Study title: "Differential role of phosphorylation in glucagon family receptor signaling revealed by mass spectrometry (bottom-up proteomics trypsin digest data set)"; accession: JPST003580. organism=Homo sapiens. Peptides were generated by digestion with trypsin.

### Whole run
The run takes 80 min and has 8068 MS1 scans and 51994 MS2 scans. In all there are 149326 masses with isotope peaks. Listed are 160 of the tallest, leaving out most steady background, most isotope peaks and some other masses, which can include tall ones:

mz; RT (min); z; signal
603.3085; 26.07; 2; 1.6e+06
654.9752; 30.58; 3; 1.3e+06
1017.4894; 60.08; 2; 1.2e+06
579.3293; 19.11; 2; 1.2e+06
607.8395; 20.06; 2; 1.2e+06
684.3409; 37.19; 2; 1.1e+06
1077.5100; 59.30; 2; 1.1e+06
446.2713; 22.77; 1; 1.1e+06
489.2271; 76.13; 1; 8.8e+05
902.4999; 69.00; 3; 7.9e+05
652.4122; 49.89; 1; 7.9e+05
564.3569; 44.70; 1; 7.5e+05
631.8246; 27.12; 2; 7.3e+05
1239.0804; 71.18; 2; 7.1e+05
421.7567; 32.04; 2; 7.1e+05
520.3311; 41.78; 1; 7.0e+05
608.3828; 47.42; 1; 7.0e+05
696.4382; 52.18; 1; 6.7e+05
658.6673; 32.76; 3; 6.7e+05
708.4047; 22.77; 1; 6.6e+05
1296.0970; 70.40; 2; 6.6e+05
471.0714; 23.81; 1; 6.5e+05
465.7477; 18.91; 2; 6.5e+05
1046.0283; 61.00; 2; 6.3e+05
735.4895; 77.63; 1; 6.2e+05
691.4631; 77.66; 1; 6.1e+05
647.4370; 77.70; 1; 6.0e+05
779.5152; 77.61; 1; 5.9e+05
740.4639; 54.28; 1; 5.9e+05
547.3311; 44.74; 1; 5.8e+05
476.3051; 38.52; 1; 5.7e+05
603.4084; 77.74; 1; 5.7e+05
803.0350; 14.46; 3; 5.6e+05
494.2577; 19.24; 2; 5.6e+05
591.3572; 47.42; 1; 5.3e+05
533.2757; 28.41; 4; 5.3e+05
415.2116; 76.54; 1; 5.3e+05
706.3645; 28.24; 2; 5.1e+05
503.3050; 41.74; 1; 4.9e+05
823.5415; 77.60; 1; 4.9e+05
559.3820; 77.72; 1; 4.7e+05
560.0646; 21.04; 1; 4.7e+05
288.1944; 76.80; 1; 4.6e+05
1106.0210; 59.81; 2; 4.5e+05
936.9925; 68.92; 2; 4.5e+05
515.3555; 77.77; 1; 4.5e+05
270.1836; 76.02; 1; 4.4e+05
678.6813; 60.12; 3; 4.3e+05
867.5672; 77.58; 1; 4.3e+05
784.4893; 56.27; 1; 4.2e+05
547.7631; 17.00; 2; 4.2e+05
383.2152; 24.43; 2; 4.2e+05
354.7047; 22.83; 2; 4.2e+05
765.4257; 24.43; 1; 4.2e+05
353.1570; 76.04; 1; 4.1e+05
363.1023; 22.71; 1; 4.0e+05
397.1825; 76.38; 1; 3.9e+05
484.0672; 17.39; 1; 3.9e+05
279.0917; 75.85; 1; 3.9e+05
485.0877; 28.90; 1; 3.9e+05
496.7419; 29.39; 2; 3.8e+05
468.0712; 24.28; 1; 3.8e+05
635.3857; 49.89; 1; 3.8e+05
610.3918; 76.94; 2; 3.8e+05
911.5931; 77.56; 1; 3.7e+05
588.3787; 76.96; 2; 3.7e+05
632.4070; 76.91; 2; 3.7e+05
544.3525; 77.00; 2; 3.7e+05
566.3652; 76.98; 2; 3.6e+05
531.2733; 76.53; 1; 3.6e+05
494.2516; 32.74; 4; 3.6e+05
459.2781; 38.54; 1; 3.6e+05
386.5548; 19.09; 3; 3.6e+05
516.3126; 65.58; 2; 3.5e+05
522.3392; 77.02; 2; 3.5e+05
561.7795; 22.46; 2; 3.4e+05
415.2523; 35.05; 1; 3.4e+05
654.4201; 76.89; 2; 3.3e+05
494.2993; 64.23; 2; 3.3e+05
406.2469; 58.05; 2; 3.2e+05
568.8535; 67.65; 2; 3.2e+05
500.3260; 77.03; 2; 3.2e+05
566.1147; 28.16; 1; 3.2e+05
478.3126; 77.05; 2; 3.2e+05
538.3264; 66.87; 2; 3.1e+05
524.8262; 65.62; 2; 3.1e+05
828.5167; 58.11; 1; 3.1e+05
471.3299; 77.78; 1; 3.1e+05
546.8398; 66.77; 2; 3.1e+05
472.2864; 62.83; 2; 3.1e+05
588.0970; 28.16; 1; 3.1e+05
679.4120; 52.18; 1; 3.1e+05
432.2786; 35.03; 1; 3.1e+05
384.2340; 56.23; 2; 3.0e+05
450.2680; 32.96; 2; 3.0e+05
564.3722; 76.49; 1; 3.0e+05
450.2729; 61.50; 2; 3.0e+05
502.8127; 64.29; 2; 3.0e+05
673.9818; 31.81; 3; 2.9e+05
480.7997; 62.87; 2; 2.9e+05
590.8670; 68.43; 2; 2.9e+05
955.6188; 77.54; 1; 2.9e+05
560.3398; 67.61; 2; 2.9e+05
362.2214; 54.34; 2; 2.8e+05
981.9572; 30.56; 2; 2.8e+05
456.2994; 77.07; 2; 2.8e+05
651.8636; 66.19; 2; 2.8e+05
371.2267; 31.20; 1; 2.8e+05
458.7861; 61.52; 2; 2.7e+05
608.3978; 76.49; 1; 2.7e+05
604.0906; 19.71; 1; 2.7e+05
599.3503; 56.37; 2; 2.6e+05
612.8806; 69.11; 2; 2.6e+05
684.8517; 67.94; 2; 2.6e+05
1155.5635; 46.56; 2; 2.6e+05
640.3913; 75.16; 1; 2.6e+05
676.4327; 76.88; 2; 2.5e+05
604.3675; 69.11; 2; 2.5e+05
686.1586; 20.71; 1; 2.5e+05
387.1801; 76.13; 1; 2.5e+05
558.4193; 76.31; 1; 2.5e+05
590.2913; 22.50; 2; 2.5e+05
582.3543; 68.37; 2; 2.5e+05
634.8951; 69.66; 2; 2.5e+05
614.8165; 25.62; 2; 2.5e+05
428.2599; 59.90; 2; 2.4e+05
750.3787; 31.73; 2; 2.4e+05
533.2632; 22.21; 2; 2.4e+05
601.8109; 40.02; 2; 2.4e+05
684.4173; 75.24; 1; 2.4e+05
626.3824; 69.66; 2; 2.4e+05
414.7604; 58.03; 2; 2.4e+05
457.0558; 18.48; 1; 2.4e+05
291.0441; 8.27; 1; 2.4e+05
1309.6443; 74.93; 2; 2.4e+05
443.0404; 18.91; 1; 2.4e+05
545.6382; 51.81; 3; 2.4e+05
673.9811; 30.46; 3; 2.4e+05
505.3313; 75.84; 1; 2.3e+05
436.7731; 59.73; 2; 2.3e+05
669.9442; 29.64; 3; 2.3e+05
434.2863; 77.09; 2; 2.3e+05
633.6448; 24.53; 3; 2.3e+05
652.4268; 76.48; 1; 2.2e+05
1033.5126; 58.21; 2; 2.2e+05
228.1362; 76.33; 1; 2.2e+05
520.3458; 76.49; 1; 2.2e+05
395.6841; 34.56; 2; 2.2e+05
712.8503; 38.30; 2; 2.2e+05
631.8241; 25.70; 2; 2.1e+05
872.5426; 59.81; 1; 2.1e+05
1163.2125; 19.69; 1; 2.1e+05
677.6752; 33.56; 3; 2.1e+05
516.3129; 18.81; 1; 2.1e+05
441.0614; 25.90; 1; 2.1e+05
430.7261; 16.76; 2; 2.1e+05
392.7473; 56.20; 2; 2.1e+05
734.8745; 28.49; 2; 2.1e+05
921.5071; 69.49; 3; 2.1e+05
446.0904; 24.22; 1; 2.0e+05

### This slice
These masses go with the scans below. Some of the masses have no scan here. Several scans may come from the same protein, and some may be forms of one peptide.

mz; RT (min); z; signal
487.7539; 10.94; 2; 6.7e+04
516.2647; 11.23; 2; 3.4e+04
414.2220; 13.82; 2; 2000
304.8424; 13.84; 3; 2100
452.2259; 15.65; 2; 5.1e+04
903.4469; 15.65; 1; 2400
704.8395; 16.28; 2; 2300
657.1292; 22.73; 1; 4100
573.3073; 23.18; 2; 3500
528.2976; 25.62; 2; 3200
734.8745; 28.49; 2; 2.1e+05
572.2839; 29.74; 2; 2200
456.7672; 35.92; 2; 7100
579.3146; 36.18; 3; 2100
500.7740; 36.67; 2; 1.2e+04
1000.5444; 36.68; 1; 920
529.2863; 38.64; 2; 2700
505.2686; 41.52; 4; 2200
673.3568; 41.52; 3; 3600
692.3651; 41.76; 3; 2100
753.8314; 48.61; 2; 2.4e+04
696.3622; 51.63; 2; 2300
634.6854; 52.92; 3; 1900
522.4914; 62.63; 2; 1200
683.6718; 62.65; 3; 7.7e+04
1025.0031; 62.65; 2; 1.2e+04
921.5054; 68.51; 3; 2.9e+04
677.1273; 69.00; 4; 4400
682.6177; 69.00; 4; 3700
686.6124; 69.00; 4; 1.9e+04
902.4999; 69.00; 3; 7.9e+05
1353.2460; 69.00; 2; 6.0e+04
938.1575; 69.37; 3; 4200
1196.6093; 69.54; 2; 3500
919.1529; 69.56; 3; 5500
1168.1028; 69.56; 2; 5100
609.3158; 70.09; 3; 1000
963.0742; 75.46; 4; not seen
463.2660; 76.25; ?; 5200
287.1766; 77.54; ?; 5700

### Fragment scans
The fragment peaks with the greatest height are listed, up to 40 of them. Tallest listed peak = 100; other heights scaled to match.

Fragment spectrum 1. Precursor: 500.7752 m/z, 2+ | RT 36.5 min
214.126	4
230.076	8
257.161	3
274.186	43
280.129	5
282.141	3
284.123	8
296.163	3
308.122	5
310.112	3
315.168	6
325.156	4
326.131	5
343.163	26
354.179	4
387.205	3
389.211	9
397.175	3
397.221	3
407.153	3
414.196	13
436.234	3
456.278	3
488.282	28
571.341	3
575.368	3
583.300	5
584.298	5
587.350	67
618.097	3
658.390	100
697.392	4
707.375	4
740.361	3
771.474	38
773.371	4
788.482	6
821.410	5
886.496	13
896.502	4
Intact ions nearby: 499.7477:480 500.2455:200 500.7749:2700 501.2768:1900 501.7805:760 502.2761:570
Identified fragments: y2 +VR = 274.19 | y3 +D = 389.21 | y4 +V = 488.28 | y5 +V = 587.35 | y6 +A = 658.39 | y7 +L = 771.47 | y8 +D = 886.50 | b2 +ND = 230.08 | b3 +L = 343.16 | b4 +A = 414.20 | y2-NH3 = 257.16 | b3-H2O = 325.16 | b3-NH3 = 326.13 | b4-NH3 = 397.18 | a3 = 315.17
Matches:
- NDLAVVDVR (prob. 0.99)
Protein: Nucleolin (NCL, P19338)

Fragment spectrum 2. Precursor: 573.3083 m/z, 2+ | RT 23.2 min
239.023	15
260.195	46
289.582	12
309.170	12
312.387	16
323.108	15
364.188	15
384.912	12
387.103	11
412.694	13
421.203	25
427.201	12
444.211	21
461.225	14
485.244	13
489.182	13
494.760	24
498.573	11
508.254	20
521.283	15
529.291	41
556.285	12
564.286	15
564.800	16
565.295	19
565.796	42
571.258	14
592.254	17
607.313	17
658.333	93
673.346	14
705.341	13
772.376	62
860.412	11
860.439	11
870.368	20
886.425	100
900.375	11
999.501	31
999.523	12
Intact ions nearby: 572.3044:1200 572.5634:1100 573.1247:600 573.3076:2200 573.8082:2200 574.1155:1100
Identified fragments: y2 +IK = 260.20 | y5++ +ENN = 309.17 | b4 = 529.29 | b5 +E = 658.33 | b6 +N = 772.38 | b7 +N = 886.43 | b8 +I = 999.50 | precursor-NH3++ = 564.80
Matches:
- [Carbamidomethyl]-RLAMENNIK (prob. 0.40)
- RLAM[Carbamidomethyl]ENNIK (prob. 0.10)
- something unlisted (prob. 0.50)
The peaks do not settle the modification site.
Protein: Lipoamide acyltransferase component of branched-chain alpha-keto acid dehydrogenase complex, mitochondrial (DBT, P11182), if the peptide is right

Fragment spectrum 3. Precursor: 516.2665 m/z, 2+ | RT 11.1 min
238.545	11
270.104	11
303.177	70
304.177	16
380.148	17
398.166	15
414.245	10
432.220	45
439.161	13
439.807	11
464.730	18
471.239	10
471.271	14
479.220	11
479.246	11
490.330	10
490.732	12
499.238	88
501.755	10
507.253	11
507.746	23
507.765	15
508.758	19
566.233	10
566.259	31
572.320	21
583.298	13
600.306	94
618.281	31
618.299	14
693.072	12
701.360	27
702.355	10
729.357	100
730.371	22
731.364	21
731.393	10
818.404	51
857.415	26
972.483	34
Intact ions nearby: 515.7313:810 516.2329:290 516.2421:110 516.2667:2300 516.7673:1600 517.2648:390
Identified fragments: y2 +QR = 303.18 | y3 +E = 432.22 | y5 +GE = 618.28 | y6 +L = 731.36 | y7 +S = 818.40 | b3 +[Carbamidomethyl]-RSL = 414.25 | b4 +G = 471.27 | b5 +E = 600.31 | b6 +E = 729.36 | b7 +Q = 857.42 | a6 = 701.36 | precursor-H2O++ = 507.25 | precursor-NH3++ = 507.75
Matches:
- [Carbamidomethyl]-RSLGEEQR (prob. 0.85)
- something unlisted (prob. 0.15)
Protein: Gastric inhibitory polypeptide receptor (GIPR, P48546)

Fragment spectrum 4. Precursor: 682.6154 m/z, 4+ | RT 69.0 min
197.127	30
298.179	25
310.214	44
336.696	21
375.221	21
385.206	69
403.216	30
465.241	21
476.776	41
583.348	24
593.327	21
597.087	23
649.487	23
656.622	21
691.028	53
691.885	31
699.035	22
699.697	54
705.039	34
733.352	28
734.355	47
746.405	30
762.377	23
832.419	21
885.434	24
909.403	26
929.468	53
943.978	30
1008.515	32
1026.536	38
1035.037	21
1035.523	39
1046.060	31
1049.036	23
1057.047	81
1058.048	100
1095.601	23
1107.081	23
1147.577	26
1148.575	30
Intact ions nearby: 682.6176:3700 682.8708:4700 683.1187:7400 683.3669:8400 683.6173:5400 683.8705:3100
Identified fragments: y6 = 733.35 | y7 +V = 832.42 | y8 +P = 929.47 | y8++ = 465.24 | y10 +FA = 1147.58 | y18++ = 1008.52 | y19++ +P = 1057.05 | y19+++ = 705.04 | b4 = 403.22 | b13++ = 691.89 | b4-H2O = 385.21 | a4 = 375.22 | int LVP = 310.21 | y10 iso1 = 1148.58
Matches:
- STLTLVPLLGVHEVVFAPVTEEQAR with a sodium ion in place of a proton (+21.982 Da); the site is not settled (prob. 0.40)
- something unlisted (prob. 0.60)
Protein: Gastric inhibitory polypeptide receptor (GIPR, P48546), if the peptide is right

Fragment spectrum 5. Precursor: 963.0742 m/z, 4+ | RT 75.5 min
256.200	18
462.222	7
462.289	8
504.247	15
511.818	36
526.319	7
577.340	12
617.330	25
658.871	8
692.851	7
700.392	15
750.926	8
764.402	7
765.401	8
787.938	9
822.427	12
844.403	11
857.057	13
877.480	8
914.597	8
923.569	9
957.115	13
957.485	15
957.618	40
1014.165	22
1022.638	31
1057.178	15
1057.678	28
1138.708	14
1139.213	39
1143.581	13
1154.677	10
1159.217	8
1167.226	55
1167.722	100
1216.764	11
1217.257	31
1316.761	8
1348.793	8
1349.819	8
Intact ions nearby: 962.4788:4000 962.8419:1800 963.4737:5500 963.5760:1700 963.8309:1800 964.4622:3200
Identified fragments: y15++ = 857.06 | y17++ +SL = 957.12 | y19++ +SL = 1057.18 | y20++ +Y = 1138.71 | y21++ +G = 1167.23 | y22++ +V = 1216.76 | y24++ +YT = 1348.79 | b4 = 526.32 | b7 +RLQ = 923.57 | b7++ = 462.29 | b8 +V = 1022.64 | b8++ = 511.82 | b9++ +M = 577.34 | b10 +Y = 1316.76 | b10++ = 658.87 | b11-H2O++ = 700.39 | a2 = 256.20 | y19++ iso1 = 1057.68 | y21++ iso1 = 1167.72
Matches:
- [Carbamidomethyl]-LILERLQVMYTVGYSLSLATLLLALLILSLFRR (prob. 0.25)
- LILE[Carbamidomethyl]RLQVMYTVGYSLSLATLLLALLILSLFRR (prob. 0.05)
- something unlisted (prob. 0.70)
The peaks do not settle the modification site.
Protein: Gastric inhibitory polypeptide receptor (GIPR, P48546), if the peptide is right

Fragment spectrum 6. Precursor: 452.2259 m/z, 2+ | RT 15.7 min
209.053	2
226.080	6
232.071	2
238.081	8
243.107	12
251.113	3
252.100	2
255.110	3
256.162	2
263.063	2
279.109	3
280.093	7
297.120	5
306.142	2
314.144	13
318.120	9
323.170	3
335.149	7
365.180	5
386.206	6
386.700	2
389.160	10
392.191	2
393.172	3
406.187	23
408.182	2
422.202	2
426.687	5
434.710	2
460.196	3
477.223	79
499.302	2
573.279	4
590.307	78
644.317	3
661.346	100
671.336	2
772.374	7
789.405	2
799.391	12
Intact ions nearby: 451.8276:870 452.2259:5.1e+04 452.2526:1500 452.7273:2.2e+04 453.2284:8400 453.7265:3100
Identified fragments: y2 +C[Carbamidomethyl]R = 335.15 | y3 +A = 406.19 | y4 +A = 477.22 | y5 +L = 590.31 | y6 +A = 661.35 | y7 +Q = 789.41 | b2 +NQ = 243.11 | b3 +A = 314.14 | y2-NH3 = 318.12 | y3-NH3 = 389.16 | y4-NH3 = 460.20 | y5-NH3 = 573.28 | y6-NH3 = 644.32 | y7-NH3 = 772.37 | b2-NH3 = 226.08 | b3-NH3 = 297.12
Matches:
- NQALAAC[Carbamidomethyl]R (prob. 0.99)
Protein: Gastric inhibitory polypeptide receptor (GIPR, P48546)

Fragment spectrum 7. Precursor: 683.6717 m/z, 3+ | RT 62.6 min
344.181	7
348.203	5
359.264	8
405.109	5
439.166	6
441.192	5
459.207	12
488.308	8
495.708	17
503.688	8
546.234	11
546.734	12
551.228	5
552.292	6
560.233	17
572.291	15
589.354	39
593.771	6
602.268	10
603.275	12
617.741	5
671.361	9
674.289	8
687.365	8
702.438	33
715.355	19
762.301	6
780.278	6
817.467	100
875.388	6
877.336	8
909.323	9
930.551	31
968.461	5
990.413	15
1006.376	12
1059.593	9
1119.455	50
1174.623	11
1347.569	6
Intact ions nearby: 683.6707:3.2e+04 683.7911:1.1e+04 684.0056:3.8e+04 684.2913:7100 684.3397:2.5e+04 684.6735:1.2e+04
Identified fragments: y3 +LVK = 359.26 | y4 +E = 488.31 | y5 +T = 589.35 | y6 +L = 702.44 | y7 +D = 817.47 | y8 +I = 930.55 | y9 +E = 1059.59 | y10 +D = 1174.62 | y16++ = 968.46 | b3 +IPH = 348.20 | b5 +FG = 552.29 | b6 +Y = 715.36 | b7 +C[Carbamidomethyl] = 875.39 | b8 +D = 990.41 | b8++ = 495.71 | b9 +E = 1119.46 | b9++ = 560.23 | b11 +ID = 1347.57 | b11++ = 674.29 | b9-H2O++ = 551.23 | a6 = 687.37 | int LTE = 344.18 | int C[Carbamidomethyl]DE = 405.11 | int DLTE = 459.21 | int PHFGY = 602.27 | int PHFGYC[Carbamidomethyl] = 762.30
Matches:
- IPHFGYC[Carbamidomethyl]DEIDLTELVK (prob. 0.99)
Protein: Lipoamide acyltransferase component of branched-chain alpha-keto acid dehydrogenase complex, mitochondrial (DBT, P11182)

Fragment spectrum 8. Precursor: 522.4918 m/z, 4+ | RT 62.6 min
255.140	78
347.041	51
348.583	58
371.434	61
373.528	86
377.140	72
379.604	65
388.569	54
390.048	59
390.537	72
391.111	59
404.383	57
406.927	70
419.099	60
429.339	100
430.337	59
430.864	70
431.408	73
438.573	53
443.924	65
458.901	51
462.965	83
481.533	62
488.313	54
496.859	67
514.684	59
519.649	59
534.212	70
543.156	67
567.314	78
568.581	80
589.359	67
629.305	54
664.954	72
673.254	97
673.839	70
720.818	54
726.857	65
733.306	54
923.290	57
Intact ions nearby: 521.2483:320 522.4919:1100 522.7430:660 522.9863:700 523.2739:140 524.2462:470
Identified fragments: y4 = 488.31 | y5 +T = 589.36 | b8++ = 514.68
Matches:
- IPHFGYC[Carbamidomethyl]DEIDLTELVK and a calcium ion in place of two protons (+37.947 Da), position not fixed by the fragments (prob. 0.40)
- something unlisted (prob. 0.60)
Protein: Lipoamide acyltransferase component of branched-chain alpha-keto acid dehydrogenase complex, mitochondrial (DBT, P11182), if the peptide is right

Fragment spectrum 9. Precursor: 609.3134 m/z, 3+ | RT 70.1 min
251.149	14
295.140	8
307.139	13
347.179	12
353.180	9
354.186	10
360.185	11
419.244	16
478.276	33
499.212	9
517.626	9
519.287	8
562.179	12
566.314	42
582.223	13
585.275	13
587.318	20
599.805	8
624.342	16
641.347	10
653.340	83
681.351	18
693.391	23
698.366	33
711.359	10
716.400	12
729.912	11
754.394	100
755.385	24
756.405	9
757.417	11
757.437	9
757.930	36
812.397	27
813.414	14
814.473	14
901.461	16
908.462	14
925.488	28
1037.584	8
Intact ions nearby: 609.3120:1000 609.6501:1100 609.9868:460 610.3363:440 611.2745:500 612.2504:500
Identified fragments: y3 +MLR = 419.24 | y4 +F = 566.31 | y5 +S = 653.34 | y6 +T = 754.39 | y7 +F = 901.46 | b4 = 585.28 | b5 +I = 698.37 | b6 +N = 812.40 | b7 +L = 925.49 | y11-NH3++ = 681.35 | b7-NH3 = 908.46 | a2 = 307.14 | int IH = 251.15 | int IHIN = 478.28
Matches:
- [Carbamidomethyl]-NYIHINLFTSFMLR (prob. 0.50)
- NYIH[Carbamidomethyl]INLFTSFMLR (prob. 0.25)
- something unlisted (prob. 0.25)
The peaks do not settle the modification site.
Protein: Gastric inhibitory polypeptide receptor (GIPR, P48546), if the peptide is right

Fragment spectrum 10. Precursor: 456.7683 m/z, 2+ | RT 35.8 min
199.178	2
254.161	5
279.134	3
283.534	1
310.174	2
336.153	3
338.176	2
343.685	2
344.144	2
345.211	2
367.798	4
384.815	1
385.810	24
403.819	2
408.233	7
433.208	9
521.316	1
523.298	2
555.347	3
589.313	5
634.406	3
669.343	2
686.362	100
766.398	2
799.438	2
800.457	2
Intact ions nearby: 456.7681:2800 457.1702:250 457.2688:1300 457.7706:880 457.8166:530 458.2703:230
Identified fragments: y2 +PY = 279.13 | y3 +G = 336.15 | y4 +P = 433.21 | y5 +R = 589.31 | y6 +P = 686.36 | y6++ = 343.69 | y7 +L = 799.44 | b6 = 634.41 | y6-NH3 = 669.34 | a2 = 199.18 | int PR = 254.16 | int PRPG = 408.23
Matches:
- LLPRPGPY (prob. 0.99)
Protein: Gastric inhibitory polypeptide receptor (GIPR, P48546)

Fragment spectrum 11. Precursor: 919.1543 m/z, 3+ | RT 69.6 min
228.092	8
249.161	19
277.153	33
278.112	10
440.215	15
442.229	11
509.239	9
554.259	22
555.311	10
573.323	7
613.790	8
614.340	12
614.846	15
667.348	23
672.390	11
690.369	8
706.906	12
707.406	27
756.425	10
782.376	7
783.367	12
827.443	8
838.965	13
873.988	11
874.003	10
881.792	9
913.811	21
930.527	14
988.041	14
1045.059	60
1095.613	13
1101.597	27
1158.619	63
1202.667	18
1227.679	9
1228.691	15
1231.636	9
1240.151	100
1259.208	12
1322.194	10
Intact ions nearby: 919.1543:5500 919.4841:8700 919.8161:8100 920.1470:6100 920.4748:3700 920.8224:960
Identified fragments: y6 = 690.37 | y11 = 1227.68 | y11++ = 614.34 | y13++ +GK = 706.91 | y14++ +V = 756.43 | y19++ = 1045.06 | y20++ +L = 1101.60 | y21++ +N = 1158.62 | y22++ +Y = 1240.15 | b2 +LY = 277.15 | b3 +Y = 440.22 | b4 +N = 554.26 | b5 +L = 667.35 | b6 +D = 782.38 | y22-NH3++ = 1231.64 | a2 = 249.16 | int YN = 278.11 | y11++ iso1 = 614.85
Matches:
- LYYNLDDIAYVGKPLVDIETEALK (prob. 0.90)
Protein: Lipoamide acyltransferase component of branched-chain alpha-keto acid dehydrogenase complex, mitochondrial (DBT, P11182)

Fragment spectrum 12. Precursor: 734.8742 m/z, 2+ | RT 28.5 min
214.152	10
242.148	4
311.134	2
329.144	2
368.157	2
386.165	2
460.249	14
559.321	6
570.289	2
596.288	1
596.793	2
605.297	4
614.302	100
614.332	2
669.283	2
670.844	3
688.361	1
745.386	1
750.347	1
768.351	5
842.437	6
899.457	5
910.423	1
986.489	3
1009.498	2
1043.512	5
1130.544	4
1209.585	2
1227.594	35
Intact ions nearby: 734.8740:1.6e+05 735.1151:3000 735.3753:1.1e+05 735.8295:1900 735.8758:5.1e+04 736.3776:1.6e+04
Identified fragments: y4 = 460.25 | y5 +V = 559.32 | y6 +E = 688.36 | y7 +G = 745.39 | y8 +P = 842.44 | y9 +G = 899.46 | y10 +S = 986.49 | y11 +G = 1043.51 | y12 +S = 1130.54 | y13 +P = 1227.59 | y13++ = 614.30 | y14++ +L = 670.84 | b2 +[Carbamidomethyl]-AL = 242.15 | b6 = 570.29 | b10 = 910.42 | b11 +V = 1009.50 | y13-H2O = 1209.59 | y13-H2O++ = 605.30 | a2 = 214.15 | int PSGS = 329.14 | int PSGSG = 386.17
Matches:
- [Carbamidomethyl]-ALPSGSGPGEVPTSR (prob. 0.85)
- something unlisted (prob. 0.15)
Protein: Gastric inhibitory polypeptide receptor (GIPR, P48546)

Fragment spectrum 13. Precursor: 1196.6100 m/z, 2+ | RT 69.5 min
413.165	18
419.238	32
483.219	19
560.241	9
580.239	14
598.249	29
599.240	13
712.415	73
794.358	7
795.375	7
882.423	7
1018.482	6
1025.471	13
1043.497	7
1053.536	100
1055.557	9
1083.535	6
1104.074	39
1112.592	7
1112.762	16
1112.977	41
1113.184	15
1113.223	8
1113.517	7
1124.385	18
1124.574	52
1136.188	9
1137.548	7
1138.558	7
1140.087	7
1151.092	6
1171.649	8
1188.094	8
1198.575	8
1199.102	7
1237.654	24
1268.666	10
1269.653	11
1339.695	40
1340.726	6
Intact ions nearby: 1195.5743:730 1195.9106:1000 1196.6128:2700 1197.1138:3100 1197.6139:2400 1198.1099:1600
Identified fragments: -
Matches: no peptide assigned

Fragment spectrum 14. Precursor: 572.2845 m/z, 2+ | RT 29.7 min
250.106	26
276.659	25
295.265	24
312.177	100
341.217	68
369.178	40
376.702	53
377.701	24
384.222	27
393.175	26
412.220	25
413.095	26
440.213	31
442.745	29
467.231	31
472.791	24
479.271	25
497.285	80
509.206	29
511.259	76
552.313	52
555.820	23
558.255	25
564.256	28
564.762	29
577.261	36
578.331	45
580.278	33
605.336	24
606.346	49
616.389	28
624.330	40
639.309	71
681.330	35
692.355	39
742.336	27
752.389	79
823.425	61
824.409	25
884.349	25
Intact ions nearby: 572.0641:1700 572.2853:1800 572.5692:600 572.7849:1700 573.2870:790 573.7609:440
Identified fragments: b4 = 384.22 | b6 +PA = 552.31 | b8 +AE = 752.39 | b9 +A = 823.43 | y9-H2O = 742.34 | b7-H2O = 605.34
Matches:
- QAALPAAEAASSG (prob. 0.90)
Protein: UPF0449 protein C19orf25 (C19orf25, Q9UFG5)

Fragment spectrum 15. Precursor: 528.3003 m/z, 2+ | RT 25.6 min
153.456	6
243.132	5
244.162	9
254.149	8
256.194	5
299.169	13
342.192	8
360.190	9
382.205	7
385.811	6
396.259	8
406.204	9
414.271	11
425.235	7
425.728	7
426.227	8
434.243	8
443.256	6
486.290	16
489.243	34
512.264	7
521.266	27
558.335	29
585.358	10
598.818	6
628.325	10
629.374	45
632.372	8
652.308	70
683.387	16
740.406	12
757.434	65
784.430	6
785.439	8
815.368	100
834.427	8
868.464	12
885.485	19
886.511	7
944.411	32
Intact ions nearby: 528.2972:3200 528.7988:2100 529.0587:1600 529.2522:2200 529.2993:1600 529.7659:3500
Identified fragments: y5 = 558.34 | y6 +A = 629.37 | y7 +Q = 757.43 | y8 +Q = 885.49 | y8++ = 443.26 | b2 +[Carbamidomethyl]-LQ = 299.17 | y7-NH3 = 740.41 | y8-NH3 = 868.46 | b6-NH3 = 652.31
Matches:
- [Carbamidomethyl]-LQQAGNVLR (prob. 0.85)
- something unlisted (prob. 0.15)
Protein: UPF0449 protein C19orf25 (C19orf25, Q9UFG5)

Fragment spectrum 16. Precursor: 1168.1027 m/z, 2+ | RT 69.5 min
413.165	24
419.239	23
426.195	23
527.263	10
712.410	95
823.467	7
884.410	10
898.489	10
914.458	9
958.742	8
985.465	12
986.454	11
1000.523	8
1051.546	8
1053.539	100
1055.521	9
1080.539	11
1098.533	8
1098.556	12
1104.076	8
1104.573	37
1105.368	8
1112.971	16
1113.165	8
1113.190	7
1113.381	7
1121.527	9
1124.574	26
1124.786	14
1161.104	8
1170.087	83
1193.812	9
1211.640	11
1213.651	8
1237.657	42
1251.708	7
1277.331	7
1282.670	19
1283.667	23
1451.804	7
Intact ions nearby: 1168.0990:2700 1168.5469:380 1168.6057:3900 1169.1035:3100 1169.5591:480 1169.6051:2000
Identified fragments: y3 +PFR = 419.24 | y6 +PPV = 712.41 | y9 +PED = 1053.54 | y10 +A = 1124.57 | y11 +L = 1237.66 | y13 +TI = 1451.80 | y20++ = 1104.08 | b5 = 426.20 | b9 = 884.41 | b10 +T = 985.47 | b11 +I = 1098.56 | b12 +L = 1211.64 | b13 +A = 1282.67 | b11-H2O = 1080.54 | int PAED = 413.17 | b13 iso1 = 1283.67
Matches:
- GAPAEDPVFTILAPEDPPVPFR (prob. 0.90)
Protein: UPF0449 protein C19orf25 (C19orf25, Q9UFG5)

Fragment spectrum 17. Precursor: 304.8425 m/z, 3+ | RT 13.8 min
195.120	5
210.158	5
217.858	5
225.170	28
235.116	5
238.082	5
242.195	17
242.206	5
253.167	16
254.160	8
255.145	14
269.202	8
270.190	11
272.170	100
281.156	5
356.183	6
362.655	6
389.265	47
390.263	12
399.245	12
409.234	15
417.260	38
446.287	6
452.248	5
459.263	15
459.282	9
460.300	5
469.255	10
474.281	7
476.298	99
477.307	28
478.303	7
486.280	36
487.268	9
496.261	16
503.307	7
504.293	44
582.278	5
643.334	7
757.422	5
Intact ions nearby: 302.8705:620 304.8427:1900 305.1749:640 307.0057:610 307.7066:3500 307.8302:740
Identified fragments: y2 +PR = 272.17 | y3 +H = 409.23 | y4 +S = 496.26 | y5 +F = 643.33 | b2 +RL = 270.19 | b3 +F = 417.26 | b4 +S = 504.29 | y2-H2O = 254.16 | y2-NH3 = 255.15 | b2-NH3 = 253.17 | b3-H2O = 399.25 | b4-H2O = 486.28 | b4-NH3 = 487.27 | a2 = 242.20 | a3 = 389.27 | a4 = 476.30 | int HP = 235.12
Matches:
- RLFSHPR (prob. 0.99)
Protein: Isoform 2 of Ribonucleoprotein PTB-binding 1 (RAVER1, Q8IY67-2)

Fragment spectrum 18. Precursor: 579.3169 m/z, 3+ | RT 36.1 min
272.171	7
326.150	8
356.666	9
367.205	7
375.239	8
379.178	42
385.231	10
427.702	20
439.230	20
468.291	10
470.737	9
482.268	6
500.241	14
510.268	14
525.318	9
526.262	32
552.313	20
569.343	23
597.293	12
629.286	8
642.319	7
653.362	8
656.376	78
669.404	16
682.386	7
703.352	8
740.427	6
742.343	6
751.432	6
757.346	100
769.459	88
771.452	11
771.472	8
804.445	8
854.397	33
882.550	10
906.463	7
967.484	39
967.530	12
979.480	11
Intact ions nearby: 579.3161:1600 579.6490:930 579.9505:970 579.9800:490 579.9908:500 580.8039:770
Identified fragments: y4 = 468.29 | y5 +T = 569.34 | y6 +S = 656.38 | y7 +I = 769.46 | y7++ = 385.23 | y8 +I = 882.55 | y14++ = 804.45 | b5 = 642.32 | b6 +D = 757.35 | b6++ = 379.18 | b7 +P = 854.40 | b7++ = 427.70 | b8 +I = 967.48 | b12++ = 703.35 | y5-NH3 = 552.31 | y7-H2O = 751.43 | b4-NH3 = 510.27 | int ISTH = 439.23
Matches:
- [Carbamidomethyl]-AELRDDPIISTHLAK (prob. 0.85)
- something unlisted (prob. 0.15)
Protein: 26S proteasome non-ATPase regulatory subunit 11 (PSMD11, O00231)

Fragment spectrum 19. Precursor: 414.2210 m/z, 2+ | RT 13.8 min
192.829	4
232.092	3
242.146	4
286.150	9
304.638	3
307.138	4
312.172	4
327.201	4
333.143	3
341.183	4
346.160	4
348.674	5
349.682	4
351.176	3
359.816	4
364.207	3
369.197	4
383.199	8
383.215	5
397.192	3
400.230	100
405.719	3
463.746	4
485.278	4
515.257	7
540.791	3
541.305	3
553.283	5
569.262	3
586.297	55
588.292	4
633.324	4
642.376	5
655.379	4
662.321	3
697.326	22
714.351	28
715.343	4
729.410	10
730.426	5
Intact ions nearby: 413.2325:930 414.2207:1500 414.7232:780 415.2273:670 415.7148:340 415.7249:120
Identified fragments: y3 +PQR = 400.23 | y4 +D = 515.26 | y5 +A = 586.30 | y6 +Q = 714.35 | b2 +LQ = 242.15 | y2-NH3 = 286.15 | y3-NH3 = 383.20 | y5-NH3 = 569.26 | y6-NH3 = 697.33 | y6-H2O++ = 348.67
Matches:
- LQADPQR (prob. 0.98)
Protein: Alpha-galactosidase A (GLA, P06280)

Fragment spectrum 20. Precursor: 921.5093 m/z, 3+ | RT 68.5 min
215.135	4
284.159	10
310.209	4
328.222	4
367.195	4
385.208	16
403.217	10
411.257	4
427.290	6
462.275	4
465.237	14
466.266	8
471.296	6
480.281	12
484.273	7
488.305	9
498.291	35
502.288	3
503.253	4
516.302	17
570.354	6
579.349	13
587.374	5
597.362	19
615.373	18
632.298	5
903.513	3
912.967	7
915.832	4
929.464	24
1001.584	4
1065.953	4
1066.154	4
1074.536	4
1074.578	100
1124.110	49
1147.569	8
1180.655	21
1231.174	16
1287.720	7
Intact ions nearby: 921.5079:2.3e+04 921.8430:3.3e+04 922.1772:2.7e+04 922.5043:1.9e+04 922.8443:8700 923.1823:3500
Identified fragments: y4 = 503.25 | y5 +E = 632.30 | y8 +PVT = 929.46 | y8++ = 465.24 | y10 +FA = 1147.57 | y16++ = 912.97 | y19++ +PLL = 1074.58 | y20++ +V = 1124.11 | y21++ +L = 1180.66 | y22++ +T = 1231.17 | y23++ +L = 1287.72 | b4 = 403.22 | b5 +L = 516.30 | b6 +V = 615.37 | b3-H2O = 284.16 | b4-H2O = 385.21 | b5-H2O = 498.29 | b6-H2O = 597.36 | a5 = 488.31 | a6 = 587.37 | precursor-NH3+++ = 915.83 | int LVP = 310.21 | int LTL = 328.22 | int TLVP = 411.26 | int LTLV = 427.29
Matches:
- STLTLVPLLGVH[Carbamidomethyl]EVVFAPVTEEQAR (prob. 0.30)
- STLTLVPLLGVHE[Carbamidomethyl]VVFAPVTEEQAR (prob. 0.10)
- something unlisted (prob. 0.60)
The peaks do not settle the modification site.
Protein: Gastric inhibitory polypeptide receptor (GIPR, P48546), if the peptide is right

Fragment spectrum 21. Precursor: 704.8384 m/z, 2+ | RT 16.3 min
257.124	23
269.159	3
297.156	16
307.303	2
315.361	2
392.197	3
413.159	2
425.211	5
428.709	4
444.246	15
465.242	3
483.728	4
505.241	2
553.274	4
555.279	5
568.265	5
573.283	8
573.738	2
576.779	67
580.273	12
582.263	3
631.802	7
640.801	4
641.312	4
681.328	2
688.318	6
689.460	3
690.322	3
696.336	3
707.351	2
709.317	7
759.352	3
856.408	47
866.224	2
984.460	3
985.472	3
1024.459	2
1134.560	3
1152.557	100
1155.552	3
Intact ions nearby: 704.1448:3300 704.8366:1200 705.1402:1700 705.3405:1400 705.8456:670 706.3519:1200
Identified fragments: y4 = 444.25 | y5 +E = 573.28 | y6 +D = 688.32 | y7 +A = 759.35 | y8 +P = 856.41 | y8++ = 428.71 | y9 +Q = 984.46 | y11 +PA = 1152.56 | y11++ = 576.78 | y12++ +Q = 640.80 | b2 +[Carbamidomethyl]-AQ = 257.12 | b4 +PA = 425.21 | b5 +Q = 553.27 | y5-H2O = 555.28 | y9-H2O++ = 483.73 | y11-H2O = 1134.56 | y11-NH3++ = 568.27 | y12-H2O++ = 631.80 | precursor-NH3++ = 696.34 | int QPA = 297.16 | int PAQPA = 465.24 | int PAQPAD = 580.27
Matches:
- [Carbamidomethyl]-AQPAQPADEPAEK (prob. 0.85)
- something unlisted (prob. 0.15)
Protein: Proteasome subunit alpha type-1 (PSMA1, P25786)

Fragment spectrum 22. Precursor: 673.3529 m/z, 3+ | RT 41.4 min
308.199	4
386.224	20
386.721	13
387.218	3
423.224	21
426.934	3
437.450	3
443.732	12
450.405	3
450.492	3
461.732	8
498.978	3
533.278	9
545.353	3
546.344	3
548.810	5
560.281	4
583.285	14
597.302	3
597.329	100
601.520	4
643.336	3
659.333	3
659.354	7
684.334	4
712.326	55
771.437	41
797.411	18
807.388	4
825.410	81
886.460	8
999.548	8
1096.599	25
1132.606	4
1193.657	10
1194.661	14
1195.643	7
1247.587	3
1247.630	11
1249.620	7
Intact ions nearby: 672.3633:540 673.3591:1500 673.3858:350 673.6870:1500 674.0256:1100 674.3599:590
Identified fragments: y6 = 771.44 | y6++ = 386.22 | y7 +D = 886.46 | y7++ = 443.73 | y8 +L = 999.55 | y9 +P = 1096.60 | y9++ = 548.81 | y10 +P = 1193.66 | y10++ = 597.33 | b5 = 583.29 | b6 +E = 712.33 | b7 +L = 825.41 | b8++ +P = 461.73 | b10 +PL = 1132.61 | b11 +D = 1247.63 | a6 = 684.33 | a7 = 797.41 | int LPP = 308.20 | int PPLD = 423.22 | y10 iso1 = 1194.66
Matches:
- RAPEEELPPLDPEEIRK (prob. 0.90)
Protein: Isoform 2 of Ribonucleoprotein PTB-binding 1 (RAVER1, Q8IY67-2) (or a close relative)

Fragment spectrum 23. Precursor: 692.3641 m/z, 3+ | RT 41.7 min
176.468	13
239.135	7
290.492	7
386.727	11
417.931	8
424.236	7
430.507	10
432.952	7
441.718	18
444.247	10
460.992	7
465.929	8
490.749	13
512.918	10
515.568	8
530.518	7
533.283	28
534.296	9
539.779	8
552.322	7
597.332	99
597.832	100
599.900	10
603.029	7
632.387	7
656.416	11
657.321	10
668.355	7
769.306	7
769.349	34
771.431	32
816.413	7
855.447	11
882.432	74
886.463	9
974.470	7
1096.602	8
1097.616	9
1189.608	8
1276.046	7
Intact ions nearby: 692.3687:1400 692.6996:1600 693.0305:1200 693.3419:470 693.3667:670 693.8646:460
Identified fragments: -
Matches: unassigned

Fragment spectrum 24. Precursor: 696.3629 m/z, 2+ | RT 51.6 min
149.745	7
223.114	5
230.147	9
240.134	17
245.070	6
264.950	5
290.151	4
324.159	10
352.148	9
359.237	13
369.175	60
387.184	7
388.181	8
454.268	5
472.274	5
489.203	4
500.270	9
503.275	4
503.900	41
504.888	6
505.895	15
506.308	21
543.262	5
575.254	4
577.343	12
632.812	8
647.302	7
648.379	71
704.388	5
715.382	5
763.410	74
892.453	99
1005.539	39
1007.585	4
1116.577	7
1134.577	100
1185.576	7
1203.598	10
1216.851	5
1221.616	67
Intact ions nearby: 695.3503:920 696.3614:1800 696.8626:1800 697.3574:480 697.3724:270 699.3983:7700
Identified fragments: y3 +LAR = 359.24 | y4 +F = 506.31 | y5 +A = 577.34 | y6 +A = 648.38 | y7 +D = 763.41 | y8 +E = 892.45 | y9 +I = 1005.54 | y9++ = 503.28 | y10 +E = 1134.58 | y11 +S = 1221.62 | b3 +[Carbamidomethyl]-ISE = 387.18 | b4 +I = 500.27 | y10-H2O = 1116.58 | y11-H2O = 1203.60 | b2-H2O = 240.13 | b3-H2O = 369.18 | a2 = 230.15 | a4 = 472.27 | int AAF = 290.15
Matches:
- [Carbamidomethyl]-ISEIEDAAFLAR (prob. 0.80)
- something unlisted (prob. 0.20)
Protein: Erlin-2 (ERLIN2, O94905) (or a close relative), if the peptide is right

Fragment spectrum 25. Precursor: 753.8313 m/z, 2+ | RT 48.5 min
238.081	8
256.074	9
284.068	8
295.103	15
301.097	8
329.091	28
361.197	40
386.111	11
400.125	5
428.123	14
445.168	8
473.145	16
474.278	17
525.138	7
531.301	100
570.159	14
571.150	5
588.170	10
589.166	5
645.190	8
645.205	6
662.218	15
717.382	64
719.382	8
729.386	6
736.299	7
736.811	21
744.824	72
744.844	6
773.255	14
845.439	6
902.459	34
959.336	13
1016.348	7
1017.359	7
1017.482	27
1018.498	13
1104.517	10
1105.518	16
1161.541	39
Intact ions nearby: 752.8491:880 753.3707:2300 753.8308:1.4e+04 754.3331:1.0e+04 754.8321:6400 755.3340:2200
Identified fragments: y2 +WR = 361.20 | y3 +L = 474.28 | y4 +G = 531.30 | y5 +W = 717.38 | y6 +Q = 845.44 | y7 +G = 902.46 | y8 +D = 1017.48 | y9 +S = 1104.52 | y10 +G = 1161.54 | b6 = 662.22 | b2-NH3 = 329.09 | b3-NH3 = 386.11 | b4-NH3 = 473.15 | b5-NH3 = 588.17 | b6-NH3 = 645.19 | b7-NH3 = 773.26 | b8-NH3 = 959.34 | b9-NH3 = 1016.35 | precursor-H2O++ = 744.82 | b9-NH3 iso1 = 1017.36
Matches:
- [Carbamidomethyl]-QC[Carbamidomethyl]GSDGQWGLWR (prob. 0.50)
- something unlisted (prob. 0.50)
Protein: Gastric inhibitory polypeptide receptor (GIPR, P48546), if the peptide is right

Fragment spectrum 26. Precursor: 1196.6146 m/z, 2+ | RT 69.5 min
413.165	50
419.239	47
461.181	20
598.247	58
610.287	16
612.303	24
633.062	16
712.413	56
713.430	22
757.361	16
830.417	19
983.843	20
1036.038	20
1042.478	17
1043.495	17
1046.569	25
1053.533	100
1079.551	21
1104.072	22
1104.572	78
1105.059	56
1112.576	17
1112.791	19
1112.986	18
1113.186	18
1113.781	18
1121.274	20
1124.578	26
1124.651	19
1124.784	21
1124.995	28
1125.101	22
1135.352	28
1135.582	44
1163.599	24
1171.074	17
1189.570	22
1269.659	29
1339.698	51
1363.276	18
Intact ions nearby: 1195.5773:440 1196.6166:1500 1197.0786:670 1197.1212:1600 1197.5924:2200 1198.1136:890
Identified fragments: y3 +PFR = 419.24 | y6 +PPV = 712.41 | y9 +PED = 1053.53 | y10 +A = 1124.58 | y20++ = 1104.07 | b6 = 598.25 | b10 = 1042.48 | b13 +ILA = 1339.70 | int PAED = 413.17
Matches:
- [Carbamidomethyl]-GAPAEDPVFTILAPEDPPVPFR (prob. 0.40)
- something unlisted (prob. 0.60)
Protein: UPF0449 protein C19orf25 (C19orf25, Q9UFG5), if the peptide is right

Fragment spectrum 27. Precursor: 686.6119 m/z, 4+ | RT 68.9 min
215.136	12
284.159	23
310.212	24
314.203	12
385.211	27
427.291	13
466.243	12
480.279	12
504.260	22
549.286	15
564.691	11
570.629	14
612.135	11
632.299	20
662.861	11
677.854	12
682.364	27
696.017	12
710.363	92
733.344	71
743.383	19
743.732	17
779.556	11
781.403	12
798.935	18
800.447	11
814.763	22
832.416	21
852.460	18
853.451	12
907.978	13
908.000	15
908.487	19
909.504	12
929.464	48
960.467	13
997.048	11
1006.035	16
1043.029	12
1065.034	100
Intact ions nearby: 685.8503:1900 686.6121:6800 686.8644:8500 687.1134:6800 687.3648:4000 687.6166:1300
Identified fragments: y5 = 632.30 | y6 +T = 733.34 | y7 +V = 832.42 | y8 +P = 929.46 | y19++ = 1065.03 | y19+++ = 710.36 | y20+++ +V = 743.38 | y22+++ +TL = 814.76 | y23+++ +L = 852.46 | b15++ = 798.94 | b17++ +FA = 908.00 | b19++ +PV = 1006.04 | b3-H2O = 284.16 | b4-H2O = 385.21 | b19-H2O++ = 997.05 | precursor-NH3++++ = 682.36 | int LVP = 310.21 | int LTLV = 427.29
Matches:
- STLTLVPLLGVHEVVFAPVTEEQAR with a calcium ion in place of two protons (+37.947 Da) (unlocalised) (prob. 0.40)
- something unlisted (prob. 0.60)
Protein: Gastric inhibitory polypeptide receptor (GIPR, P48546), if the peptide is right

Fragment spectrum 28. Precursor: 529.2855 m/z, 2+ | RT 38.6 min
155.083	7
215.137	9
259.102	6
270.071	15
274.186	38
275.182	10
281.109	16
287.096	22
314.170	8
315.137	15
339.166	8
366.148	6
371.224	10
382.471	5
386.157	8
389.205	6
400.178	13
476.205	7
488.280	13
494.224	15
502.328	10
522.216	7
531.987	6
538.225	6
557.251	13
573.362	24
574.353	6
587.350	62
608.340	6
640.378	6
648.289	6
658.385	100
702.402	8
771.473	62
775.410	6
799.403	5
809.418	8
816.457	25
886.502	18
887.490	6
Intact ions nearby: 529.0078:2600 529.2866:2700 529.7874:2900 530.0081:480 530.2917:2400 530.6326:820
Relative to scan 1, the neutral mass is about 57.02 Da heavier. The peaks in common include that scan's y2, y4, y5, y6, y7 and y8. Moved by the same mass: that scan's b2 to 287.10, b3 to 400.18.
Identified fragments: y2 +VR = 274.19 | y4 +VD = 488.28 | y5 +V = 587.35 | y6 +A = 658.39 | y7 +L = 771.47 | y8 +D = 886.50 | b2 +[Carbamidomethyl]-ND = 287.10 | b3 +L = 400.18 | y6-H2O = 640.38 | b2-NH3 = 270.07 | a2 = 259.10 | int VVD = 314.17
Matches:
- [Carbamidomethyl]-NDLAVVDVR (prob. 0.90)
Protein: Nucleolin (NCL, P19338)

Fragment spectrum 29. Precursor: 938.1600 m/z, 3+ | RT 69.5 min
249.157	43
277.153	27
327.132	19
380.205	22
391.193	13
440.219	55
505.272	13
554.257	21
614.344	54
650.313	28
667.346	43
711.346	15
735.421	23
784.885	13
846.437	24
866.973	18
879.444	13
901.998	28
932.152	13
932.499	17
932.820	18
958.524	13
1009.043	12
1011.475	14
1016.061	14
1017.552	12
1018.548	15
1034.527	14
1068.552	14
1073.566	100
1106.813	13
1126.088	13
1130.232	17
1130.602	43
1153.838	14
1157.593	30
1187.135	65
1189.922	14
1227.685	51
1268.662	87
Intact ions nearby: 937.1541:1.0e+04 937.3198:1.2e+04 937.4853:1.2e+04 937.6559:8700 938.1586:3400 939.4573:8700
Identified fragments: y9 = 1017.55 | y11 +PL = 1227.69 | y11++ = 614.34 | y13++ +GK[Carbamidomethyl] = 735.42 | y16++ +AYV = 902.00 | y18++ +DI = 1016.06 | y19++ +D = 1073.57 | y21++ +NL = 1187.14 | y22++ +Y = 1268.66 | b2 +LY = 277.15 | b3 +Y = 440.22 | b4 +N = 554.26 | b5 +L = 667.35 | b5-NH3 = 650.31 | b13-NH3++ = 784.89 | a2 = 249.16 | precursor-H2O+++ = 932.15 | precursor-NH3+++ = 932.50 | int YY = 327.13 | y9 iso1 = 1018.55
Matches:
- LYYNLDDIAYVGK[Carbamidomethyl]PLVDIETEALK (prob. 0.35)
- something unlisted (prob. 0.65)
Protein: Lipoamide acyltransferase component of branched-chain alpha-keto acid dehydrogenase complex, mitochondrial (DBT, P11182), if the peptide is right

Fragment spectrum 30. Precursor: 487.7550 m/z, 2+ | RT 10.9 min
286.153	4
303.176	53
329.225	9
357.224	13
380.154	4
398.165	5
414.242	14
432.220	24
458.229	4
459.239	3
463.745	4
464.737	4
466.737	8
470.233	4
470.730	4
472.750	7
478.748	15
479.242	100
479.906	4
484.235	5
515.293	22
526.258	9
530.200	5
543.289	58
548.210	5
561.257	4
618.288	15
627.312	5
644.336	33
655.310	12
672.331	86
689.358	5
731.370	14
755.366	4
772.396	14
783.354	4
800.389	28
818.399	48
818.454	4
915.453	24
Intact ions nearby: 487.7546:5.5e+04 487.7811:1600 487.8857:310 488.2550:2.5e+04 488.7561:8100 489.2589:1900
Relative to scan 3, the neutral mass is about 57.02 Da lighter. Recurring here: that scan's y2, y3, y5, y6 and y7. Moved by the same mass: that scan's b3 to 357.22, b4 to 414.24, b5 to 543.29, b6 to 672.33, b7 to 800.39.
Identified fragments: y2 +QR = 303.18 | y3 +E = 432.22 | y4 +E = 561.26 | y5 +G = 618.29 | y6 +L = 731.37 | y7 +S = 818.40 | b3 +RSL = 357.22 | b4 +G = 414.24 | b5 +E = 543.29 | b6 +E = 672.33 | b7 +Q = 800.39 | y2-NH3 = 286.15 | b5-NH3 = 526.26 | b6-NH3 = 655.31 | b7-NH3 = 783.35 | a3 = 329.23 | a5 = 515.29 | a6 = 644.34 | a7 = 772.40 | precursor-H2O++ = 478.75 | precursor-NH3++ = 479.24
Matches:
- RSLGEEQR (prob. 0.99)
Protein: Gastric inhibitory polypeptide receptor (GIPR, P48546)

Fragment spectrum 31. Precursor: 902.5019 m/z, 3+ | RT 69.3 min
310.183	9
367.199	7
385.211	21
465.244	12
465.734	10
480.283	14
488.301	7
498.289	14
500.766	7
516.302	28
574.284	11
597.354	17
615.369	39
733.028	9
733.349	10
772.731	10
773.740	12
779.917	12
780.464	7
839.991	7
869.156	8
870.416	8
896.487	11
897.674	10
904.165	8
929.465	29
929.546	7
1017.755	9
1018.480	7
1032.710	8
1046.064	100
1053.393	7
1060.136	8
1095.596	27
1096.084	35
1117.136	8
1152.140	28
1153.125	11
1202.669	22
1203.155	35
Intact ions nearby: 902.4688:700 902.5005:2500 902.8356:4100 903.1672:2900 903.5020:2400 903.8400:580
Identified fragments: y6 = 733.35 | y8 +PV = 929.47 | y8++ = 465.24 | y10++ +FA = 574.28 | y19++ = 1046.06 | y20++ +V = 1095.60 | y21++ +L = 1152.14 | y22++ +T = 1202.67 | b5 = 516.30 | b6 +V = 615.37 | b4-H2O = 385.21 | b5-H2O = 498.29 | b6-H2O = 597.35 | precursor-H2O+++ = 896.49
Matches:
- STLTLVPLLGVHEVVFAPVTEEQAR (prob. 0.90)
Protein: Gastric inhibitory polypeptide receptor (GIPR, P48546)

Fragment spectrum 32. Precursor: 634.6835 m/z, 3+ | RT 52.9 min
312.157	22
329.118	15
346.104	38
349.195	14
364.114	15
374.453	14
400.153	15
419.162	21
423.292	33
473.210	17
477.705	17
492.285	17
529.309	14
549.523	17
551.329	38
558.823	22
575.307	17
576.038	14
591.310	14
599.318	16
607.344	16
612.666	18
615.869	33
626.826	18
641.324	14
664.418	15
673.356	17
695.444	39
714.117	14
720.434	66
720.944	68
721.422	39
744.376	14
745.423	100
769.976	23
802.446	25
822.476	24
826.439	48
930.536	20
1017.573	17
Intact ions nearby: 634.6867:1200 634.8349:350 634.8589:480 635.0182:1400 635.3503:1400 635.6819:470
Identified fragments: y7 = 745.42 | y8 +K[Carbamidomethyl] = 930.54 | y9 +S = 1017.57 | y10++ +V = 558.82 | y13++ +PIL = 720.43 | y14++ +V = 769.98 | b3 +DM[Oxidation]T = 364.11 | b3-H2O = 346.10 | int PPVFTG = 599.32 | int PILVSK[Carbamidomethyl] = 695.44
Matches:
- DM[Oxidation]TVPILVSK[Carbamidomethyl]PPVFTGK (prob. 0.40)
- something unlisted (prob. 0.60)
Protein: Lipoamide acyltransferase component of branched-chain alpha-keto acid dehydrogenase complex, mitochondrial (DBT, P11182), if the peptide is right

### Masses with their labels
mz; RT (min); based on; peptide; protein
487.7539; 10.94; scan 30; RSLGEEQR; GIPR
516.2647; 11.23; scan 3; [Carbamidomethyl]-RSLGEEQR; GIPR
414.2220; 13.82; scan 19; LQADPQR; GLA
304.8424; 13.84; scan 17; RLFSHPR; RAVER1
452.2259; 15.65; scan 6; NQALAAC[Carbamidomethyl]R; GIPR
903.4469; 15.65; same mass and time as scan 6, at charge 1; NQALAAC[Carbamidomethyl]R; GIPR
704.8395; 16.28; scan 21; [Carbamidomethyl]-AQPAQPADEPAEK; PSMA1
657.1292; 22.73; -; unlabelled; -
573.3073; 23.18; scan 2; [Carbamidomethyl]-RLAMENNIK (only a guess); DBT, if the peptide is right
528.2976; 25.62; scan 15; [Carbamidomethyl]-LQQAGNVLR; C19orf25
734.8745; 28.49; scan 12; [Carbamidomethyl]-ALPSGSGPGEVPTSR; GIPR
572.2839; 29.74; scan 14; QAALPAAEAASSG; C19orf25
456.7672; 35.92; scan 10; LLPRPGPY; GIPR
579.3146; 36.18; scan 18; [Carbamidomethyl]-AELRDDPIISTHLAK; PSMD11
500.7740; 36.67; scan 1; NDLAVVDVR; NCL
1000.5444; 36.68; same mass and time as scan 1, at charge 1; NDLAVVDVR; NCL
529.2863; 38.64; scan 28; [Carbamidomethyl]-NDLAVVDVR; NCL
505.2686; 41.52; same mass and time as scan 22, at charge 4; RAPEEELPPLDPEEIRK; RAVER1 (or a close relative)
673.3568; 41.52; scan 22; RAPEEELPPLDPEEIRK; RAVER1 (or a close relative)
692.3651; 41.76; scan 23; unlabelled; -
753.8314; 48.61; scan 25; [Carbamidomethyl]-QC[Carbamidomethyl]GSDGQWGLWR (only a guess); GIPR, if the peptide is right
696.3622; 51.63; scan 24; [Carbamidomethyl]-ISEIEDAAFLAR (uncertain); ERLIN2 (or a close relative), if the peptide is right
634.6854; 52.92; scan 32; DM[Oxidation]TVPILVSK[Carbamidomethyl]PPVFTGK (only a guess); DBT, if the peptide is right
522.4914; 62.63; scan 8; IPHFGYC[Carbamidomethyl]DEIDLTELVK, carrying a calcium ion in place of two protons (+37.947 Da) at an undetermined site (only a guess); DBT, if the peptide is right
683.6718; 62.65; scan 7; IPHFGYC[Carbamidomethyl]DEIDLTELVK; DBT
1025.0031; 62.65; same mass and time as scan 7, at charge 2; IPHFGYC[Carbamidomethyl]DEIDLTELVK; DBT
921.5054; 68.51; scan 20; STLTLVPLLGVH[Carbamidomethyl]EVVFAPVTEEQAR (only a guess); GIPR, if the peptide is right
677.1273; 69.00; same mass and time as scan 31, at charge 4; STLTLVPLLGVHEVVFAPVTEEQAR; GIPR
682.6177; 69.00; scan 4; STLTLVPLLGVHEVVFAPVTEEQAR plus a sodium ion in place of a proton (+21.982 Da), site not determined (only a guess); GIPR, if the peptide is right
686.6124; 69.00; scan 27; STLTLVPLLGVHEVVFAPVTEEQAR with a calcium ion in place of two protons (+37.947 Da); the site is not settled (only a guess); GIPR, if the peptide is right
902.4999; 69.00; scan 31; STLTLVPLLGVHEVVFAPVTEEQAR; GIPR
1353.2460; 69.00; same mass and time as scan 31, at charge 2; STLTLVPLLGVHEVVFAPVTEEQAR; GIPR
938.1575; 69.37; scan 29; LYYNLDDIAYVGK[Carbamidomethyl]PLVDIETEALK (only a guess); DBT, if the peptide is right
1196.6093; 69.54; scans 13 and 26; [Carbamidomethyl]-GAPAEDPVFTILAPEDPPVPFR (only a guess); C19orf25, if the peptide is right
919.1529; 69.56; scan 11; LYYNLDDIAYVGKPLVDIETEALK; DBT
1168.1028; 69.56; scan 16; GAPAEDPVFTILAPEDPPVPFR; C19orf25
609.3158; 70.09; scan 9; [Carbamidomethyl]-NYIHINLFTSFMLR (only a guess); GIPR, if the peptide is right
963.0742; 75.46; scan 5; [Carbamidomethyl]-LILERLQVMYTVGYSLSLATLLLALLILSLFRR (only a guess); GIPR, if the peptide is right
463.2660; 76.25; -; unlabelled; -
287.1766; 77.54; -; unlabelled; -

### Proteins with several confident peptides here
- Scans 3, 6, 10, 12, 30 and 31: 5 peptides of Gastric inhibitory polypeptide receptor (GIPR, P48546). These scans cover residues 193-200, 210-217, 342-366, 414-421 and 430-444 of its 466 residues. Scans 4, 5, 9, 20, 25 and 27 may belong here too.
- Scans 7 and 11: 2 peptides of Lipoamide acyltransferase component of branched-chain alpha-keto acid dehydrogenase complex, mitochondrial (DBT, P11182). These scans cover residues 121-144 and 273-289 of its 482 residues. Scans 2, 8, 29 and 32 may belong here too.
- Scans 14, 15 and 16: 3 peptides of UPF0449 protein C19orf25 (C19orf25, Q9UFG5). These scans cover residues 29-50, 76-84 and 106-118 of its 118 residues. Scan 26 may belong here too.
- Scans 17 and 22: 2 peptides of Isoform 2 of Ribonucleoprotein PTB-binding 1 (RAVER1, Q8IY67-2). These scans cover residues 30-46 and 596-602 of its 739 residues. 1 of the peptides could also come from a close relative.